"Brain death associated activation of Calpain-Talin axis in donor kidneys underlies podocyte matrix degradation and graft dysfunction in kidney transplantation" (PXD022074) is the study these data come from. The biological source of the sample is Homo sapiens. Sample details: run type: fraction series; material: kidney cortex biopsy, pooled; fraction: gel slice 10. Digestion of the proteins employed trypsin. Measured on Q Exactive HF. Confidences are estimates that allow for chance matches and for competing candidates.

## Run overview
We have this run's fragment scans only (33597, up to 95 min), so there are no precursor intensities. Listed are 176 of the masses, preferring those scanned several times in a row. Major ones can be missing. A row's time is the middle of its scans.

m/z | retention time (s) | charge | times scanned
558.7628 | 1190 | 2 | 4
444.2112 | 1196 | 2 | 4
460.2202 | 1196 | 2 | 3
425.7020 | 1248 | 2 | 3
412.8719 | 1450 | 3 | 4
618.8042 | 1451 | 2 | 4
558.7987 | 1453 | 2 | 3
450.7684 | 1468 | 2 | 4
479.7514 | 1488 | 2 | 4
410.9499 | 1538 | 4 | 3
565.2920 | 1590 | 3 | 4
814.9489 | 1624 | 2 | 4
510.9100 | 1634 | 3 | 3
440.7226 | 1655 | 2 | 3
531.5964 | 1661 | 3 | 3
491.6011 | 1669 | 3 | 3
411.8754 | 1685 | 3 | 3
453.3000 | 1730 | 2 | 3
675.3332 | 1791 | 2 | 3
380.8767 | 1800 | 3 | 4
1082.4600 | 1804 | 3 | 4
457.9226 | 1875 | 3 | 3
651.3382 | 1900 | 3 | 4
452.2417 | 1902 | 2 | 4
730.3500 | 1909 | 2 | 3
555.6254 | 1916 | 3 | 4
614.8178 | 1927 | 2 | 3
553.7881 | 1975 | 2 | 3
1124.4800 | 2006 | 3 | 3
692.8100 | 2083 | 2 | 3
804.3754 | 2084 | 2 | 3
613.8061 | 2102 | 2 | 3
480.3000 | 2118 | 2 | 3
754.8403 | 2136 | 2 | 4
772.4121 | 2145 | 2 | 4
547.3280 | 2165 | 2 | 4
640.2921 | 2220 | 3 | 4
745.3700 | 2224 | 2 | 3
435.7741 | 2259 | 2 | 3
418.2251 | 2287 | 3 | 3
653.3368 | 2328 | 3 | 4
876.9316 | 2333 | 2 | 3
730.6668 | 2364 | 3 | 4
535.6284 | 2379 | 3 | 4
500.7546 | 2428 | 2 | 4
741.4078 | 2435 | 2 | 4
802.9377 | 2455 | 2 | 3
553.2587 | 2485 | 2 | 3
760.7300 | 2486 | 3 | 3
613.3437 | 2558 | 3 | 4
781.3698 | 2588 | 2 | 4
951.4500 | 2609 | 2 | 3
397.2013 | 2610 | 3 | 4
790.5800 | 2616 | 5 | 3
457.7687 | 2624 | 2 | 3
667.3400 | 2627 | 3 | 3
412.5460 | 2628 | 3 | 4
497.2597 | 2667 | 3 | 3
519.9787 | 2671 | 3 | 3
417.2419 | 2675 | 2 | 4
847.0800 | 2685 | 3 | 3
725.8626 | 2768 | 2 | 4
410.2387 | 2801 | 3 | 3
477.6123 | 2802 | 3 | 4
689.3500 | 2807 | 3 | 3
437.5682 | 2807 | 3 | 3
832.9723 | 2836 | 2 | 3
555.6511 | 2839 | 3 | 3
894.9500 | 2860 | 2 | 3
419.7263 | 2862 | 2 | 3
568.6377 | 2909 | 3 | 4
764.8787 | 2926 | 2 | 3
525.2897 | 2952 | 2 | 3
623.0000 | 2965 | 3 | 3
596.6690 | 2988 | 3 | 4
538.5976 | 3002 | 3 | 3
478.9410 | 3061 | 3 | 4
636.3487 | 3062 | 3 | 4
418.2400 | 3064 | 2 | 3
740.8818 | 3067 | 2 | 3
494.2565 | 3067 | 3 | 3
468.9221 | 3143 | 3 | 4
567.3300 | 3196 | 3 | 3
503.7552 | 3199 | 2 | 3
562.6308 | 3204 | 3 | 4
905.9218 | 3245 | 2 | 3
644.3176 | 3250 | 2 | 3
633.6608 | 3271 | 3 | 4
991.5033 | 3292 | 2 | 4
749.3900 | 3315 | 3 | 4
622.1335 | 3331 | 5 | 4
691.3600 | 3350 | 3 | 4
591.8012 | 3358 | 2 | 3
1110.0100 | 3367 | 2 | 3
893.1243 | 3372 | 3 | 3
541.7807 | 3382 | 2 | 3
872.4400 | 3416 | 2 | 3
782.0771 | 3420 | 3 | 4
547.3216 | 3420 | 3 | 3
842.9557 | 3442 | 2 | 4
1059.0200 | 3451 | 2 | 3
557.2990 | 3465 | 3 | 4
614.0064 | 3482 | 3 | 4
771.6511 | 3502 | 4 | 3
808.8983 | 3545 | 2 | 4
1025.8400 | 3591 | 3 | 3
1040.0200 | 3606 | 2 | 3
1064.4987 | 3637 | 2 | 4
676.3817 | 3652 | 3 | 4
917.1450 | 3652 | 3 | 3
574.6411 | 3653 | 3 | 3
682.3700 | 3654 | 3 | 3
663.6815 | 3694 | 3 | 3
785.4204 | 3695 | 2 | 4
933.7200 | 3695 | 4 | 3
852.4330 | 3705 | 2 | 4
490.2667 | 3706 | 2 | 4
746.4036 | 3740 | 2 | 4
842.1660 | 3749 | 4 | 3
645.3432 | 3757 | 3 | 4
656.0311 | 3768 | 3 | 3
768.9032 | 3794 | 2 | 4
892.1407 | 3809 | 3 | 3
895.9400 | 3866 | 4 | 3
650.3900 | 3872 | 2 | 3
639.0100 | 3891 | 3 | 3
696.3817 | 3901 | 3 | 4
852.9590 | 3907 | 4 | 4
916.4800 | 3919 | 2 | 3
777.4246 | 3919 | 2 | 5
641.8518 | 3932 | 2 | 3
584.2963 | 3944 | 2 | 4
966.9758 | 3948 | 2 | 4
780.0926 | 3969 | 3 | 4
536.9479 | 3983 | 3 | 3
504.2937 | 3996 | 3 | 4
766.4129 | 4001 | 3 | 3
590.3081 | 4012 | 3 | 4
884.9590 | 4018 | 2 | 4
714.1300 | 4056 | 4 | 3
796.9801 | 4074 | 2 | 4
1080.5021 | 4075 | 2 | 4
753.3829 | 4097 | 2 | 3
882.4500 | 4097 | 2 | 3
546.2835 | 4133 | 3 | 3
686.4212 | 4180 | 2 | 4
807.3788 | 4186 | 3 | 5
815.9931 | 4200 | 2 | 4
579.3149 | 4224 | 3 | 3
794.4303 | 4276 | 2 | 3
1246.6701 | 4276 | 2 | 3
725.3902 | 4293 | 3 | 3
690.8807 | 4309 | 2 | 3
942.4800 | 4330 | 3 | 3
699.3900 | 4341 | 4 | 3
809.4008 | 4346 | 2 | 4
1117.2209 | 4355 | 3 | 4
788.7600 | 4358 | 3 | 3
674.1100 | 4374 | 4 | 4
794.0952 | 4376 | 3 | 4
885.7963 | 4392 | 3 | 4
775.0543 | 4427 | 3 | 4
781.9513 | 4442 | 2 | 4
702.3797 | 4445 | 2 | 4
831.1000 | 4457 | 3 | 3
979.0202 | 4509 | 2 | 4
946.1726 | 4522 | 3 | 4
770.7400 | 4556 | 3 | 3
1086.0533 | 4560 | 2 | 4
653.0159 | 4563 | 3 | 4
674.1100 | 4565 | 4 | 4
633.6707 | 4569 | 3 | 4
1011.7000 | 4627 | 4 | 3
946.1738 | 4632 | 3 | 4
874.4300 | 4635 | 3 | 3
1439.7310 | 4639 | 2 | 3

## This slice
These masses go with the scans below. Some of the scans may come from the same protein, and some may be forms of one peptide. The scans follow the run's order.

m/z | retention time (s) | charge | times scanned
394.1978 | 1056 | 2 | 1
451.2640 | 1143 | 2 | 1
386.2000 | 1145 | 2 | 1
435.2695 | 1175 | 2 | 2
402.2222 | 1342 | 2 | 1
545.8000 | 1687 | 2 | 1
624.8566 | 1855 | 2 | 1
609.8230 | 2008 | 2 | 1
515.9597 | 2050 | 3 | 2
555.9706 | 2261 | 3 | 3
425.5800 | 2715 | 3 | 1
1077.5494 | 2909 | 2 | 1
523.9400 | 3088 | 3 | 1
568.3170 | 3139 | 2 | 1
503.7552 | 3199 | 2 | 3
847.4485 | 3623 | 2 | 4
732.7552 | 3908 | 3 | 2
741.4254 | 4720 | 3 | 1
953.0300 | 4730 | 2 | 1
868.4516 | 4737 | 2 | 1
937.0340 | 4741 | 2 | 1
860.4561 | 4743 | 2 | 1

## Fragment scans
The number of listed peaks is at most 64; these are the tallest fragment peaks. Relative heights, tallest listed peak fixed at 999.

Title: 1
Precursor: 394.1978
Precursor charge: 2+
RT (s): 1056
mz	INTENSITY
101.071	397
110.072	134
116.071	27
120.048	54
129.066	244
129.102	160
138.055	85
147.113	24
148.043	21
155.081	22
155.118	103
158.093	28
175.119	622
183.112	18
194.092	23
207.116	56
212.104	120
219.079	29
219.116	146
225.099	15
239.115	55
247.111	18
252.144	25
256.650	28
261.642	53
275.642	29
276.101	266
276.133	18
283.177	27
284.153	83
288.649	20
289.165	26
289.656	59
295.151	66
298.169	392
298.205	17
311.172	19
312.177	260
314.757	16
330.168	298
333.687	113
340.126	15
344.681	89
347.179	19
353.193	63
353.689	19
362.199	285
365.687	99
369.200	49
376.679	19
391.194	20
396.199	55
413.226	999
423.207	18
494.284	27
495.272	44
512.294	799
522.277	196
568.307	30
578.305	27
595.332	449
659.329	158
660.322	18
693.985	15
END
Labelled peaks: 101.071 = a2 | 110.072 = imm H | 129.066 = b2 | 158.093 = y1-NH3 | 175.119 = y1 | 212.104 = b3-CH4SO | 219.079 = internal AM(ox) | 219.116 = internal M(ox)V-CO | 239.115 = internal TH | 247.111 = internal M(ox)V | 256.650 = y4 2+ | 276.101 = b3 | 295.151 = y2-NH3 | 298.169 = y5-CH4SO 2+ | 311.172 = b4-CH4SO | 312.177 = y2 | 330.168 = y5 2+ | 333.687 = y6-CH4SO 2+ | 362.199 = p-CH4SO 2+ | 365.687 = y6 2+ | 396.199 = y3-NH3 | 413.226 = y3 | 494.284 = y4-H2O | 495.272 = y4-NH3 | 512.294 = y4 | 595.332 = y5-CH4SO | 659.329 = y5
Shortlist:
- GAM(ox)VTHR, 99%

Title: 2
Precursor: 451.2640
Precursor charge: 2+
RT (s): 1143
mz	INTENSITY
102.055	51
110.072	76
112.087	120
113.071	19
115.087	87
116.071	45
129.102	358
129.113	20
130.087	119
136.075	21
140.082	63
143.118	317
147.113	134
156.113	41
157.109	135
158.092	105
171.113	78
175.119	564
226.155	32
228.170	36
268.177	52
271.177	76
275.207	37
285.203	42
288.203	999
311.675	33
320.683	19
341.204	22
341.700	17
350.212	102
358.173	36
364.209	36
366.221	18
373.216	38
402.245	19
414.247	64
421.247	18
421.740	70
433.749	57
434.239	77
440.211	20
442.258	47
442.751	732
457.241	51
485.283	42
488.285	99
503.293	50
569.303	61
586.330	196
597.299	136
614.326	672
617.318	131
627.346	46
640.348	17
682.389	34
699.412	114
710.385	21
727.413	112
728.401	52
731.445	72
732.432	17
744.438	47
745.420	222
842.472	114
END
Labelled peaks: 102.055 = imm E | 112.087 = imm R-NH3 | 129.113 = a1 | 157.109 = y1-H2O | 158.092 = y1-NH3 | 175.119 = y1 | 268.177 = b2-NH3 | 271.177 = y2-NH3 | 285.203 = b2 | 288.203 = y2 | 364.209 = b6 2+ | 373.216 = y6 2+ | 414.247 = b3 | 442.258 = p-H2O 2+ | 442.751 = p-NH3 2+ | 485.283 = b4 | 488.285 = y4 | 586.330 = a5 | 597.299 = b5-NH3 | 614.326 = b5 | 617.318 = y5 | 699.412 = a6 | 710.385 = b6-NH3 | 727.413 = b6 | 728.401 = y6-NH3 | 745.420 = y6
Shortlist:
- RKEAELR, 99%

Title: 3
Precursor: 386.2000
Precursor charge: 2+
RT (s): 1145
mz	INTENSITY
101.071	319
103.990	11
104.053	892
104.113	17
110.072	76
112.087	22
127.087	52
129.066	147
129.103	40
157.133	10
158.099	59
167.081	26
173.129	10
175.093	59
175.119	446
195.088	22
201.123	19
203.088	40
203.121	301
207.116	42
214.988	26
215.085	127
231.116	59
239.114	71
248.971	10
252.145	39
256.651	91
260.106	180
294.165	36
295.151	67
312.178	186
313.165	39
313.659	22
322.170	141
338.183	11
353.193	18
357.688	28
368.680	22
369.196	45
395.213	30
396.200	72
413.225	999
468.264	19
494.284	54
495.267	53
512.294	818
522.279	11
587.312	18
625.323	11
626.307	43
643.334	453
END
Compared with scan 1, this peptide measures about 16.00 Da lighter. The peaks in common include scan 1's b2, y1, y2, y3, y4 and y4 2+. Shifted by that mass, divided by the ion's charge: scan 1's b3 to 260.106, y5 to 643.334, y5 2+ to 322.170, y6 2+ to 357.688.
Labelled peaks: 101.071 = a2 | 104.053 = imm M | 110.072 = imm H | 112.087 = imm R-NH3 | 129.066 = b2 | 173.129 = internal VT-CO | 175.119 = y1 | 201.123 = internal VT | 203.121 = internal MV-CO | 231.116 = internal MV | 239.114 = internal TH | 256.651 = y4 2+ | 260.106 = b3 | 294.165 = y2-H2O | 295.151 = y2-NH3 | 312.178 = y2 | 313.165 = y5-H2O 2+ | 313.659 = y5-NH3 2+ | 322.170 = y5 2+ | 338.183 = internal VTH | 357.688 = y6 2+ | 395.213 = y3-H2O | 396.200 = y3-NH3 | 413.225 = y3 | 494.284 = y4-H2O | 495.267 = y4-NH3 | 512.294 = y4 | 625.323 = y5-H2O | 626.307 = y5-NH3 | 643.334 = y5
Shortlist:
- GAMVTHR, 99%

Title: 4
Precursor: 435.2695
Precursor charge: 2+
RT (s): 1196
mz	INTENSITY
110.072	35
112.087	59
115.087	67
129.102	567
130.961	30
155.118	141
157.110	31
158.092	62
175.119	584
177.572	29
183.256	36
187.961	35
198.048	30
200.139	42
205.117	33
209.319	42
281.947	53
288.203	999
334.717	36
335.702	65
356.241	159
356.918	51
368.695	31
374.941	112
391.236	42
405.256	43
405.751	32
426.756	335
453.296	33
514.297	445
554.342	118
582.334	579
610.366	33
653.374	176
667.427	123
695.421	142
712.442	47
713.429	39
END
Labelled peaks: 112.087 = imm R-NH3 | 157.110 = y1-H2O | 158.092 = y1-NH3 | 175.119 = y1 | 200.139 = b2 | 288.203 = y2 | 335.702 = y5 2+ | 356.241 = b3 | 391.236 = y6-NH3 2+ | 426.756 = p-NH3 2+ | 453.296 = b4 | 514.297 = y4 | 554.342 = a5 | 582.334 = b5 | 653.374 = y5-NH3 | 667.427 = a6 | 695.421 = b6
Shortlist:
- AKRPELR, 95%

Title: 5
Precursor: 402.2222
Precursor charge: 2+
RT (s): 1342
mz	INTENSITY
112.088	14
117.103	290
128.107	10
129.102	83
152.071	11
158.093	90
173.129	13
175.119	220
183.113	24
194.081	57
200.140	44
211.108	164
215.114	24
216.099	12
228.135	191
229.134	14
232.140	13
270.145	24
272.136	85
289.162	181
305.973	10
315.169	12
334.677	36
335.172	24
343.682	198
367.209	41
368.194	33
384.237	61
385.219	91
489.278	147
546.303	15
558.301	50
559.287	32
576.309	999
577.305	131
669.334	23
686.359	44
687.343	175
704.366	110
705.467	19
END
Labelled peaks: 112.088 = imm R-NH3 | 158.093 = y1-NH3 | 175.119 = y1 | 200.140 = a2 | 211.108 = b2-NH3 | 215.114 = y2-NH3 | 216.099 = internal QS | 228.135 = b2 | 232.140 = y2 | 272.136 = y3-NH3 | 289.162 = y3 | 315.169 = b3 | 343.682 = y7-H2O 2+ | 384.237 = y4-H2O | 385.219 = y4-NH3 | 489.278 = y5 | 558.301 = y6-H2O | 559.287 = y6-NH3 | 576.309 = y6 | 686.359 = y7-H2O | 687.343 = y7-NH3 | 704.366 = y7
Shortlist:
- VQSSLGGR, 99%

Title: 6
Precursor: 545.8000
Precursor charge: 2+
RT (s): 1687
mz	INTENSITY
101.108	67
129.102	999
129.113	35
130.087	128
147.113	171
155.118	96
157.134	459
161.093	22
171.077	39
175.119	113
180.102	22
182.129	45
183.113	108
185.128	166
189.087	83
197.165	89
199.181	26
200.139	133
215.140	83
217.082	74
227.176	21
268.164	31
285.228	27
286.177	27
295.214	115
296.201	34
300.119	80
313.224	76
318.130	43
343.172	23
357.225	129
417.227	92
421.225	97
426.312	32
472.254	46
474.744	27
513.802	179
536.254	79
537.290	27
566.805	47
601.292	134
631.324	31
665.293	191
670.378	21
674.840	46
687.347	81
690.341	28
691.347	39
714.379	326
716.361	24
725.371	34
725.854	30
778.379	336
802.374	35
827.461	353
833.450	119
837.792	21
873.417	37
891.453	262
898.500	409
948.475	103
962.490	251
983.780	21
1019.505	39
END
Labelled peaks: 101.108 = a1 | 129.113 = imm R | 175.119 = y1 | 182.129 = b2-H2O | 183.113 = b2-NH3 | 200.139 = b2 | 285.228 = a3 | 295.214 = b3-H2O | 296.201 = b3-NH3 | 313.224 = b3 | 357.225 = y3-CH4SO | 421.225 = y3 | 426.312 = b4 | 472.254 = y4-CH4SO | 513.802 = p-CH4SO 2+ | 536.254 = y4 | 537.290 = p-NH3 2+ | 601.292 = y5-CH4SO | 665.293 = y5 | 670.378 = b6 | 714.379 = y6-CH4SO | 778.379 = y6 | 827.461 = y7-CH4SO | 891.453 = y7 | 898.500 = y8-CH4SO | 962.490 = y8
Shortlist:
- KAILEDM(ox)VR, 99%

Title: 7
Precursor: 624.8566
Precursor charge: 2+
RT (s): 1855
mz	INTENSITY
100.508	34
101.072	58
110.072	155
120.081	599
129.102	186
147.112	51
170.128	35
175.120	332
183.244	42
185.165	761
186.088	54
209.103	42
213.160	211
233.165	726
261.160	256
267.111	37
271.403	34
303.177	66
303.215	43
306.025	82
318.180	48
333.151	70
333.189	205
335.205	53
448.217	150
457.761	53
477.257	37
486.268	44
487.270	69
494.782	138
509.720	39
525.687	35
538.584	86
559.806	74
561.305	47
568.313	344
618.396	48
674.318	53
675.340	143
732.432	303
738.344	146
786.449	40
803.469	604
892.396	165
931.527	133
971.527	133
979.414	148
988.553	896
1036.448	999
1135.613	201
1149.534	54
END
Labelled peaks: 101.072 = imm Q | 120.081 = imm F | 175.120 = y1 | 186.088 = internal GQ | 233.165 = a2 | 261.160 = b2 | 303.215 = y2 | 318.180 = b3 | 457.761 = y8-NH3 2+ | 486.268 = y9-NH3 2+ | 494.782 = y9 2+ | 559.806 = y10-NH3 2+ | 568.313 = y10 2+ | 618.396 = y5 | 732.432 = y6 | 786.449 = y7-NH3 | 803.469 = y7 | 931.527 = y8 | 971.527 = y9-NH3 | 988.553 = y9 | 1135.613 = y10
Shortlist:
- IFGQANTTLKR, 99%

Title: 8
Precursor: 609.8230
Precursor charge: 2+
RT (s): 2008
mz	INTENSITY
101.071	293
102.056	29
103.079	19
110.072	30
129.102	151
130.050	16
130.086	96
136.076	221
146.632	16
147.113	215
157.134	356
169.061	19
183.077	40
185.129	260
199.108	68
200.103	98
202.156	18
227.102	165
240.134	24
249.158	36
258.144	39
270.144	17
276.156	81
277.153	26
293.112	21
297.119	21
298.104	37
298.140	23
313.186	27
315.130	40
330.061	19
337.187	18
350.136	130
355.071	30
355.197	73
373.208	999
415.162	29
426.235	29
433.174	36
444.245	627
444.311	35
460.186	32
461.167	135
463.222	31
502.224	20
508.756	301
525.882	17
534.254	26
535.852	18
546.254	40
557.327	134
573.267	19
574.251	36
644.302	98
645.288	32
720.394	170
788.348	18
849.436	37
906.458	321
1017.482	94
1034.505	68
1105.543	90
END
Labelled peaks: 101.071 = imm Q | 102.056 = imm E | 129.102 = y1-H2O | 130.086 = y1-NH3 | 136.076 = imm Y | 147.113 = y1 | 157.134 = a2 | 185.129 = b2 | 199.108 = internal PE-CO | 200.103 = internal AQ | 227.102 = internal PE | 249.158 = internal YI-CO | 258.144 = y2-H2O | 276.156 = y2 | 277.153 = internal YI | 293.112 = internal EY | 297.119 = internal QGE-H2O | 298.140 = internal APE | 313.186 = b3 | 315.130 = internal QGE | 350.136 = internal GEY | 355.197 = y3-H2O | 373.208 = y3 | 426.235 = y4-H2O | 444.245 = y4 | 463.222 = internal GEYI | 508.756 = y9-H2O 2+ | 557.327 = y5 | 644.302 = b6-H2O | 645.288 = b6-NH3 | 720.394 = y6 | 849.436 = y7 | 906.458 = y8 | 1017.482 = y9-NH3 | 1105.543 = y10
Shortlist:
- LAQGEYIAPEK, 99%

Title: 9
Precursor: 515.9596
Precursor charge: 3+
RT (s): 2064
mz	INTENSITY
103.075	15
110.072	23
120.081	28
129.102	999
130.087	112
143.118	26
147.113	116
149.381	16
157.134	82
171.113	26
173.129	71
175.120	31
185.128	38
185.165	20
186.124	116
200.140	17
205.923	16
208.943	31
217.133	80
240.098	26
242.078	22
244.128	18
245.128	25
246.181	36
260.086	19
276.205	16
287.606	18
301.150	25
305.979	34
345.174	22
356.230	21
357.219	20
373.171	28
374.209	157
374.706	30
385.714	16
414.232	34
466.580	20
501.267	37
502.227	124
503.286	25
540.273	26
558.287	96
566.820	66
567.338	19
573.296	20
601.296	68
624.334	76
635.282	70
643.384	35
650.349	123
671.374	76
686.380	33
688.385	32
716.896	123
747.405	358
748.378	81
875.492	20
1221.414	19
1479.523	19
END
Labelled peaks: 120.081 = imm F | 129.102 = y1-H2O | 130.087 = y1-NH3 | 143.118 = a2 | 147.113 = y1 | 171.113 = b2 | 186.124 = internal GK | 217.133 = internal PF-CO | 242.078 = internal DSG-H2O | 244.128 = internal KD | 245.128 = internal PF | 246.181 = y2 | 260.086 = internal DSG | 301.150 = internal GKD | 356.230 = y3-H2O | 357.219 = y3-NH3 | 373.171 = internal DSGL | 374.209 = y6 2+ | 414.232 = b4 | 501.267 = b5 | 502.227 = internal PFEQ | 503.286 = y4 | 540.273 = b6-H2O | 558.287 = b6 | 566.820 = y10 2+ | 601.296 = internal PFEQV | 624.334 = y11 2+ | 650.349 = y5 | 671.374 = b7 | 688.385 = y12 2+ | 716.896 = y13 2+ | 747.405 = y6 | 875.492 = y7
Shortlist:
- LGKDSGLKPFEQVK, 99%

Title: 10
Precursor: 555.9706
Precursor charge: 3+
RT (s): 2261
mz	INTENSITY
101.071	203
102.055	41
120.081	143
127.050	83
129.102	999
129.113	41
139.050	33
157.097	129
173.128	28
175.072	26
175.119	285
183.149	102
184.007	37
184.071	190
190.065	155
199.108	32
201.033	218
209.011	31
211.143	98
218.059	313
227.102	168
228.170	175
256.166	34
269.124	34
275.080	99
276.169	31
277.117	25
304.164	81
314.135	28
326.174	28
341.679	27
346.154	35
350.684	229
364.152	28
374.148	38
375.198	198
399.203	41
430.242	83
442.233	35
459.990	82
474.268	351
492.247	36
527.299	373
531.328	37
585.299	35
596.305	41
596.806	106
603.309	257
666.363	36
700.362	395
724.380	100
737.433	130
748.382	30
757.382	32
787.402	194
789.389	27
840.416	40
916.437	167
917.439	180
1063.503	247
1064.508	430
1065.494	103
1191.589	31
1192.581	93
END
Labelled peaks: 129.102 = y1-H2O | 175.072 = b2 | 341.679 = b8-H2O 2+ | 350.684 = b8 2+ | 430.242 = y3 | 527.299 = y4 | 700.362 = b8 | 737.433 = y6 | 757.382 = b9 | 840.416 = b10-H2O
Shortlist:
- SSTKPAAGGTAPLPPWK, 75%

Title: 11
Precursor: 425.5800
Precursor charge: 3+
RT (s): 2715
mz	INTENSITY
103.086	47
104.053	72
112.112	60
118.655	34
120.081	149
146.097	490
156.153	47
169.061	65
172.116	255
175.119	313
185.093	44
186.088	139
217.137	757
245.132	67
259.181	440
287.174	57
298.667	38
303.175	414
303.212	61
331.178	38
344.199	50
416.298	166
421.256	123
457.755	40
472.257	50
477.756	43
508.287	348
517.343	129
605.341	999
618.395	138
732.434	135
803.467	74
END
Relative to scan 7, the neutral mass is about 26.02 Da heavier. The peaks in common include that scan's y1, y2, y5, y6 and y7. Shifted by that mass: scan 7's b2 to 287.174, b3 to 344.199.
Labelled peaks: 112.112 = a1 | 120.081 = imm F | 175.119 = y1 | 259.181 = y4 2+ | 287.174 = b2 | 303.212 = y2 | 344.199 = b3 | 416.298 = y3 | 457.755 = y8-NH3 2+ | 472.257 = b4 | 517.343 = y4 | 618.395 = y5 | 732.434 = y6 | 803.467 = y7
Shortlist:
- (+26)-IFGQANTTLKR, 90%

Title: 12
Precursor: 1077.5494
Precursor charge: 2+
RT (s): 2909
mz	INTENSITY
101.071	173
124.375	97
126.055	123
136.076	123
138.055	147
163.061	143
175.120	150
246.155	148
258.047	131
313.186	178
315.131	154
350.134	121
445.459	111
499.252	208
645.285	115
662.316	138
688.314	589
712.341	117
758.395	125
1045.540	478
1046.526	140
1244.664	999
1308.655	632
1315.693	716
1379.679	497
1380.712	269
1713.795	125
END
Relative to scan 8, this peptide measures about 935.45 Da heavier. Shared peaks include that scan's b3. Moved by the same mass: scan 8's y3 to 1308.655 (y10 here), y4 to 1379.679 (y11 here).
Labelled peaks: 101.071 = imm Q | 136.076 = imm Y | 175.120 = y1 | 313.186 = b3 | 315.131 = internal QGE | 350.134 = internal GEY | 499.252 = b5 | 645.285 = b6-NH3 | 662.316 = b6 | 712.341 = y5 | 1045.540 = p-CH4SO 2+ | 1244.664 = y10-CH4SO | 1308.655 = y10 | 1315.693 = y11-CH4SO | 1379.679 = y11
Shortlist:
- LAQGEYIAPEKIENIYM(ox)R, 90%

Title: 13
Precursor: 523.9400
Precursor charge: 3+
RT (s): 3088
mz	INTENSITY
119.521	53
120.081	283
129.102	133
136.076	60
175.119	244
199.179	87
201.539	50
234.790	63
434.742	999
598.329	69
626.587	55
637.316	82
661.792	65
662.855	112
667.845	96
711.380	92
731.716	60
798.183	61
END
Labelled peaks: 120.081 = imm F | 136.076 = imm Y | 175.119 = y1 | 434.742 = y6 2+ | 598.329 = y9 2+ | 637.316 = b6-CH4SO | 662.855 = y10 2+ | 711.380 = y11 2+
Shortlist:
- M(ox)PELVDFRQYVR isolated at M+1, 90%

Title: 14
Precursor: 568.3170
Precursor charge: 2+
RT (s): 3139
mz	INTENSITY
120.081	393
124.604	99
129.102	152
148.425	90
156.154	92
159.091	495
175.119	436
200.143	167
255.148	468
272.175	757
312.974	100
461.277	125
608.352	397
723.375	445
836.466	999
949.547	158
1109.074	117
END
Labelled peaks: 120.081 = imm F | 159.091 = imm W | 175.119 = y1 | 272.175 = a2 | 461.277 = y4 | 608.352 = y5 | 723.375 = y6 | 836.466 = y7 | 949.547 = y8
Shortlist:
- WLLDFASKR, 99%

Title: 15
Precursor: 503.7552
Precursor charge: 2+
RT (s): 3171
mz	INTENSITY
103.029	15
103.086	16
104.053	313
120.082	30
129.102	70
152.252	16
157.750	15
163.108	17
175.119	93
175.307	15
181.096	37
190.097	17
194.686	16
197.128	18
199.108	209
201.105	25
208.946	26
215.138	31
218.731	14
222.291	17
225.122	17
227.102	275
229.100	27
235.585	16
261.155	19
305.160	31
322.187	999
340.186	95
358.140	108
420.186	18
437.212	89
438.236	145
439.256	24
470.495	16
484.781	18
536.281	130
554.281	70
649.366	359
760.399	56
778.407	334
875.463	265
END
Labelled peaks: 104.053 = imm M | 120.082 = imm F | 175.119 = y1 | 199.108 = internal PE-CO | 201.105 = a2 | 227.102 = internal PE | 229.100 = b2 | 305.160 = y2-NH3 | 322.187 = y2 | 340.186 = internal PEL | 358.140 = b3 | 420.186 = y3-NH3 | 437.212 = y3 | 438.236 = y7 2+ | 439.256 = internal PELV | 536.281 = y4 | 554.281 = internal PELVD | 649.366 = y5 | 760.399 = y6-H2O | 778.407 = y6 | 875.463 = y7
Shortlist:
- MPELVDFR, 99%

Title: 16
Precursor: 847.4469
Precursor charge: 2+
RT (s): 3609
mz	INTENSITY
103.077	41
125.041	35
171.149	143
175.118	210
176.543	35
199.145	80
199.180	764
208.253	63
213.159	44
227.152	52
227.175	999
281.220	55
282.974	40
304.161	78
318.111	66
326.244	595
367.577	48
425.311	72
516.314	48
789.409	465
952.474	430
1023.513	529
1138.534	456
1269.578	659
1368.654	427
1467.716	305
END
Labelled peaks: 171.149 = internal VV-CO | 175.118 = y1 | 199.145 = internal VV | 199.180 = a2 | 213.159 = internal IV | 227.175 = b2 | 304.161 = y2 | 318.111 = internal MDA | 326.244 = b3 | 425.311 = b4 | 516.314 = y4 | 789.409 = y7 | 952.474 = y8 | 1023.513 = y9 | 1138.534 = y10 | 1269.578 = y11 | 1368.654 = y12 | 1467.716 = y13
Shortlist:
- IIVVMDAYGSELVER, 99%

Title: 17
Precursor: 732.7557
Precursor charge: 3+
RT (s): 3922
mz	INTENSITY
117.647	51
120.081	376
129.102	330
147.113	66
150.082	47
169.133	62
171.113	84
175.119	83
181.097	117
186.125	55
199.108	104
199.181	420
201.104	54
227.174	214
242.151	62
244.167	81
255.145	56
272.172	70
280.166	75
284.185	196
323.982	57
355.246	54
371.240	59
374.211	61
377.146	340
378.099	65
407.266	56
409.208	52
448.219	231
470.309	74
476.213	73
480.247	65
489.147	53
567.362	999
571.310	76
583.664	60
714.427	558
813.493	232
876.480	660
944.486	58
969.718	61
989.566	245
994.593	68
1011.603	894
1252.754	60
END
Labelled peaks: 120.081 = imm F | 171.113 = internal PT-CO | 175.119 = y1 | 181.097 = internal PT-H2O | 186.125 = y3 2+ | 199.108 = internal PT | 199.181 = a2 | 227.174 = b2 | 242.151 = internal LQ | 255.145 = y2-NH3 | 272.172 = y2 | 284.185 = y5 2+ | 371.240 = y3 | 374.211 = b3 | 378.099 = internal M(ox)DD | 470.309 = y4 | 567.362 = y5 | 714.427 = y6 | 813.493 = y7 | 1011.603 = y9 | 1252.754 = y11
Shortlist:
- LLM(ox)DDLKVLQPTVFPVVPR, 99%

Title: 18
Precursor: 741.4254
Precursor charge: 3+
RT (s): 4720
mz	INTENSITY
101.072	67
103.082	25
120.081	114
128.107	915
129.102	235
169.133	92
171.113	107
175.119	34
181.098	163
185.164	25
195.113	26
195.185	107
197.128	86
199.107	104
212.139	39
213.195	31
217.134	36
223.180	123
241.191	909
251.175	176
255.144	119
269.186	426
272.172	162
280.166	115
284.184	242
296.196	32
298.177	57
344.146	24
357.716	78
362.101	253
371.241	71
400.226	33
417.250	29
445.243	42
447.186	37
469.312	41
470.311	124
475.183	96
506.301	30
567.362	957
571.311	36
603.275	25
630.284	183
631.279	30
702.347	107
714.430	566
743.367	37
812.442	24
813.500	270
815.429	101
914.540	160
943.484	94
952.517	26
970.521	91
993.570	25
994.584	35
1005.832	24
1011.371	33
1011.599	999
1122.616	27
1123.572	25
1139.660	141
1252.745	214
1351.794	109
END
Compared with scan 17, the neutral mass is about 26.01 Da heavier. Shared peaks include that scan's y3, y4, y5, y5 2+, y6, y7, y9 and y11. Moved by the same mass: scan 17's b3 to 400.226.
Labelled peaks: 101.072 = imm Q | 120.081 = imm F | 128.107 = a1 | 169.133 = internal PV-CO | 171.113 = internal PT-CO | 175.119 = y1 | 181.098 = internal PT-H2O | 197.128 = internal PV | 199.107 = internal PT | 241.191 = a2 | 251.175 = b2-H2O | 255.144 = y2-NH3 | 269.186 = b2 | 272.172 = y2 | 280.166 = internal PTV-H2O | 284.184 = y5 2+ | 296.196 = internal PVV | 298.177 = internal PTV | 344.146 = internal DDL | 357.716 = y6 2+ | 362.101 = internal MDD | 371.241 = y3 | 400.226 = b3 | 445.243 = internal PTVF | 469.312 = internal KVLQ | 470.311 = y4 | 475.183 = internal LMDD | 506.301 = y9 2+ | 567.362 = y5 | 630.284 = b5 | 714.430 = y6 | 743.367 = b6 | 813.500 = y7 | 914.540 = y8 | 952.517 = b8-H2O | 970.521 = b8 | 994.584 = y9-NH3 | 1011.599 = y9 | 1122.616 = y10-NH3 | 1139.660 = y10 | 1252.745 = y11 | 1351.794 = y12
Shortlist:
- (ac)-LLMDDLKVLQPTVFPVVPR, 90%

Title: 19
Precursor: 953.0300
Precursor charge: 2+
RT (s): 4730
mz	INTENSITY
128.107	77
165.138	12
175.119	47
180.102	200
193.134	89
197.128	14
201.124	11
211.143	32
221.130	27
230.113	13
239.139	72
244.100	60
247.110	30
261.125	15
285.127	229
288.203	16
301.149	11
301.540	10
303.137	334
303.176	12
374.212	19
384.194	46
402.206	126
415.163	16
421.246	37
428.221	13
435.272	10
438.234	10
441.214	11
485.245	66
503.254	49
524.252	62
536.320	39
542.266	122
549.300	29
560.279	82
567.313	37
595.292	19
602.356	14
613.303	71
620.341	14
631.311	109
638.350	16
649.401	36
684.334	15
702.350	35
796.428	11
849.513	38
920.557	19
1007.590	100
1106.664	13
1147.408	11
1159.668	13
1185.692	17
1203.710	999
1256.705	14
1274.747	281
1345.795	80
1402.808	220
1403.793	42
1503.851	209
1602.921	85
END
Labelled peaks: 128.107 = a1 | 175.119 = y1 | 197.128 = internal PV | 201.124 = internal VT | 230.113 = internal TGA | 239.139 = b2-CH4SO | 247.110 = internal M(ox)V | 285.127 = b2-H2O | 288.203 = y2 | 301.149 = internal TGAA | 303.137 = b2 | 374.212 = a3 | 384.194 = b3-H2O | 402.206 = b3 | 435.272 = y3 | 485.245 = b4-H2O | 503.254 = b4 | 536.320 = y4 | 542.266 = b5-H2O | 560.279 = b5 | 567.313 = b6-CH4SO | 602.356 = y11 2+ | 613.303 = b6-H2O | 631.311 = b6 | 638.350 = b7-CH4SO | 649.401 = y5 | 684.334 = b7-H2O | 702.350 = b7 | 849.513 = y7 | 920.557 = y8 | 1007.590 = y9 | 1106.664 = y10 | 1185.692 = y11-H2O | 1203.710 = y11 | 1274.747 = y12 | 1345.795 = y13 | 1402.808 = y14 | 1503.851 = y15 | 1602.921 = y16
Shortlist:
- (ac)-LM(ox)VTGAAPVSATVLTFLR, 80%

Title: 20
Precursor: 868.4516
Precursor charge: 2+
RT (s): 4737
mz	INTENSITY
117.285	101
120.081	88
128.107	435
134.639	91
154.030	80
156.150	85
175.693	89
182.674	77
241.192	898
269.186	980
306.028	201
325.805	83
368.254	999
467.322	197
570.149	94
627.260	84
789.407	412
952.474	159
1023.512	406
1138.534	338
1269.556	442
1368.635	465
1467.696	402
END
Relative to scan 16, this peptide measures about 42.01 Da heavier. Shared peaks include scan 16's y7, y8, y9, y10, y11, y12 and y13. Shifted by that mass: scan 16's b2 to 269.186, b3 to 368.254, b4 to 467.322.
Labelled peaks: 128.107 = a1 | 241.192 = a2 | 269.186 = b2 | 368.254 = b3 | 467.322 = b4 | 789.407 = y7 | 952.474 = y8 | 1023.512 = y9 | 1138.534 = y10 | 1269.556 = y11 | 1368.635 = y12 | 1467.696 = y13
Shortlist:
- (ac)-IIVVMDAYGSELVER, 80%

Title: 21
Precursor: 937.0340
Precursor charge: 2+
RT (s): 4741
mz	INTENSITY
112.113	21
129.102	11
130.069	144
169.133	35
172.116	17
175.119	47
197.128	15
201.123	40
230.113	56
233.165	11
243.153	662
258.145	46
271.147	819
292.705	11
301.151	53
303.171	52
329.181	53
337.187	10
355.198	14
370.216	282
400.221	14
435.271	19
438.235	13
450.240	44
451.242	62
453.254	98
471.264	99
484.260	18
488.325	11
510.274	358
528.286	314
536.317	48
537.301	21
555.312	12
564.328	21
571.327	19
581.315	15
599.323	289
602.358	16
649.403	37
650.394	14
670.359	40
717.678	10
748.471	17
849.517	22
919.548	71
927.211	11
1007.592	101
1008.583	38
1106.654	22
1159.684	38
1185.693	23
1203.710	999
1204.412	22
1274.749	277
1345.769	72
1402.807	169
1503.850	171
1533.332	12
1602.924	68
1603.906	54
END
Labelled peaks: 112.113 = a1 | 169.133 = internal PV-CO | 175.119 = y1 | 197.128 = internal PV | 201.123 = internal VT | 230.113 = internal TGA | 243.153 = a2 | 258.145 = internal VTG | 271.147 = b2 | 301.151 = internal TGAA | 329.181 = internal VTGA | 355.198 = internal APVS | 370.216 = b3 | 435.271 = y3 | 453.254 = b4-H2O | 471.264 = b4 | 510.274 = b5-H2O | 528.286 = b5 | 536.317 = y4 | 555.312 = internal PVSATV | 571.327 = a6 | 581.315 = b6-H2O | 599.323 = b6 | 602.358 = y11 2+ | 649.403 = y5 | 670.359 = b7 | 748.471 = y6 | 849.517 = y7 | 1007.592 = y9 | 1106.654 = y10 | 1185.693 = y11-H2O | 1203.710 = y11 | 1274.749 = y12 | 1402.807 = y14 | 1503.850 = y15 | 1602.924 = y16
Shortlist:
- (+26)-LMVTGAAPVSATVLTFLR, 90%

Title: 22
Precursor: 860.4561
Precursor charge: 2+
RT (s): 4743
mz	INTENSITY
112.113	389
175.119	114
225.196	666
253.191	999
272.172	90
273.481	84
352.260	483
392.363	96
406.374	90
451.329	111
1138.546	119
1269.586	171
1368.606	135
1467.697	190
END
Labelled peaks: 112.113 = a1 | 175.119 = y1 | 225.196 = a2 | 253.191 = b2 | 352.260 = b3 | 451.329 = b4 | 1138.546 = y10 | 1269.586 = y11
Shortlist:
- (+26)-IIVVMDAYGSELVER, 40%

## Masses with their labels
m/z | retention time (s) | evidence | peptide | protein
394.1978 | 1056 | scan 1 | GAM(ox)VTHR | ACSL1
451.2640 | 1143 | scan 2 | RKEAELR | ACSL1 (or a close relative)
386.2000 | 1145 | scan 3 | GAMVTHR | ACSL1
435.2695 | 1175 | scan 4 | AKRPELR | ACSL1 (or a close relative)
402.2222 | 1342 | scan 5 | VQSSLGGR | ACSL1
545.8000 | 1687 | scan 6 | KAILEDM(ox)VR | ACSL1 (or a close relative)
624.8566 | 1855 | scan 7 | IFGQANTTLKR | ACSL1
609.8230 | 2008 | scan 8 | LAQGEYIAPEK | ACSL1 (or a close relative)
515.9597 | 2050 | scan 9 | LGKDSGLKPFEQVK | ACSL1
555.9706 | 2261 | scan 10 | SSTKPAAGGTAPLPPWK (uncertain) | ZYX, if the peptide is right
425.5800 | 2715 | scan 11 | (+26)-IFGQANTTLKR | ACSL1
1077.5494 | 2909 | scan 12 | LAQGEYIAPEKIENIYM(ox)R | ACSL1
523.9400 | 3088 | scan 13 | M(ox)PELVDFRQYVR isolated at M+1 | ACSL1
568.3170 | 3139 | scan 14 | WLLDFASKR | ACSL1
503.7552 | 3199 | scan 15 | MPELVDFR | ACSL1
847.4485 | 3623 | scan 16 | IIVVMDAYGSELVER | ACSL1
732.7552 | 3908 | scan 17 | LLM(ox)DDLKVLQPTVFPVVPR | ACSL1
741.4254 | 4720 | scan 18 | (ac)-LLMDDLKVLQPTVFPVVPR | ACSL1
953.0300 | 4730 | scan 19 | (ac)-LM(ox)VTGAAPVSATVLTFLR (uncertain) | ACSL1, if the peptide is right
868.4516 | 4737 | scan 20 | (ac)-IIVVMDAYGSELVER (uncertain) | ACSL1, if the peptide is right
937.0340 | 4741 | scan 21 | (+26)-LMVTGAAPVSATVLTFLR | ACSL1
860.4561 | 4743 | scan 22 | (+26)-IIVVMDAYGSELVER (only a guess) | ACSL1, if the peptide is right

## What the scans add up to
- Scans 1, 2, 3, 4, 5, 6, 7, 8, 9, 11, 12, 13, 14, 15, 16, 17, 18 and 21: 15 peptides of Long-chain-fatty-acid--CoA ligase 1 (ACSL1, P33121). These scans cover residues 12-23, 223-237, 285-291, 350-368, 377-402, 420-427, 430-447, 562-579, 632-654 and 676-682 of its 698 residues. 4 of the peptides could also come from a close relative. Scans 19, 20 and 22 may belong here too.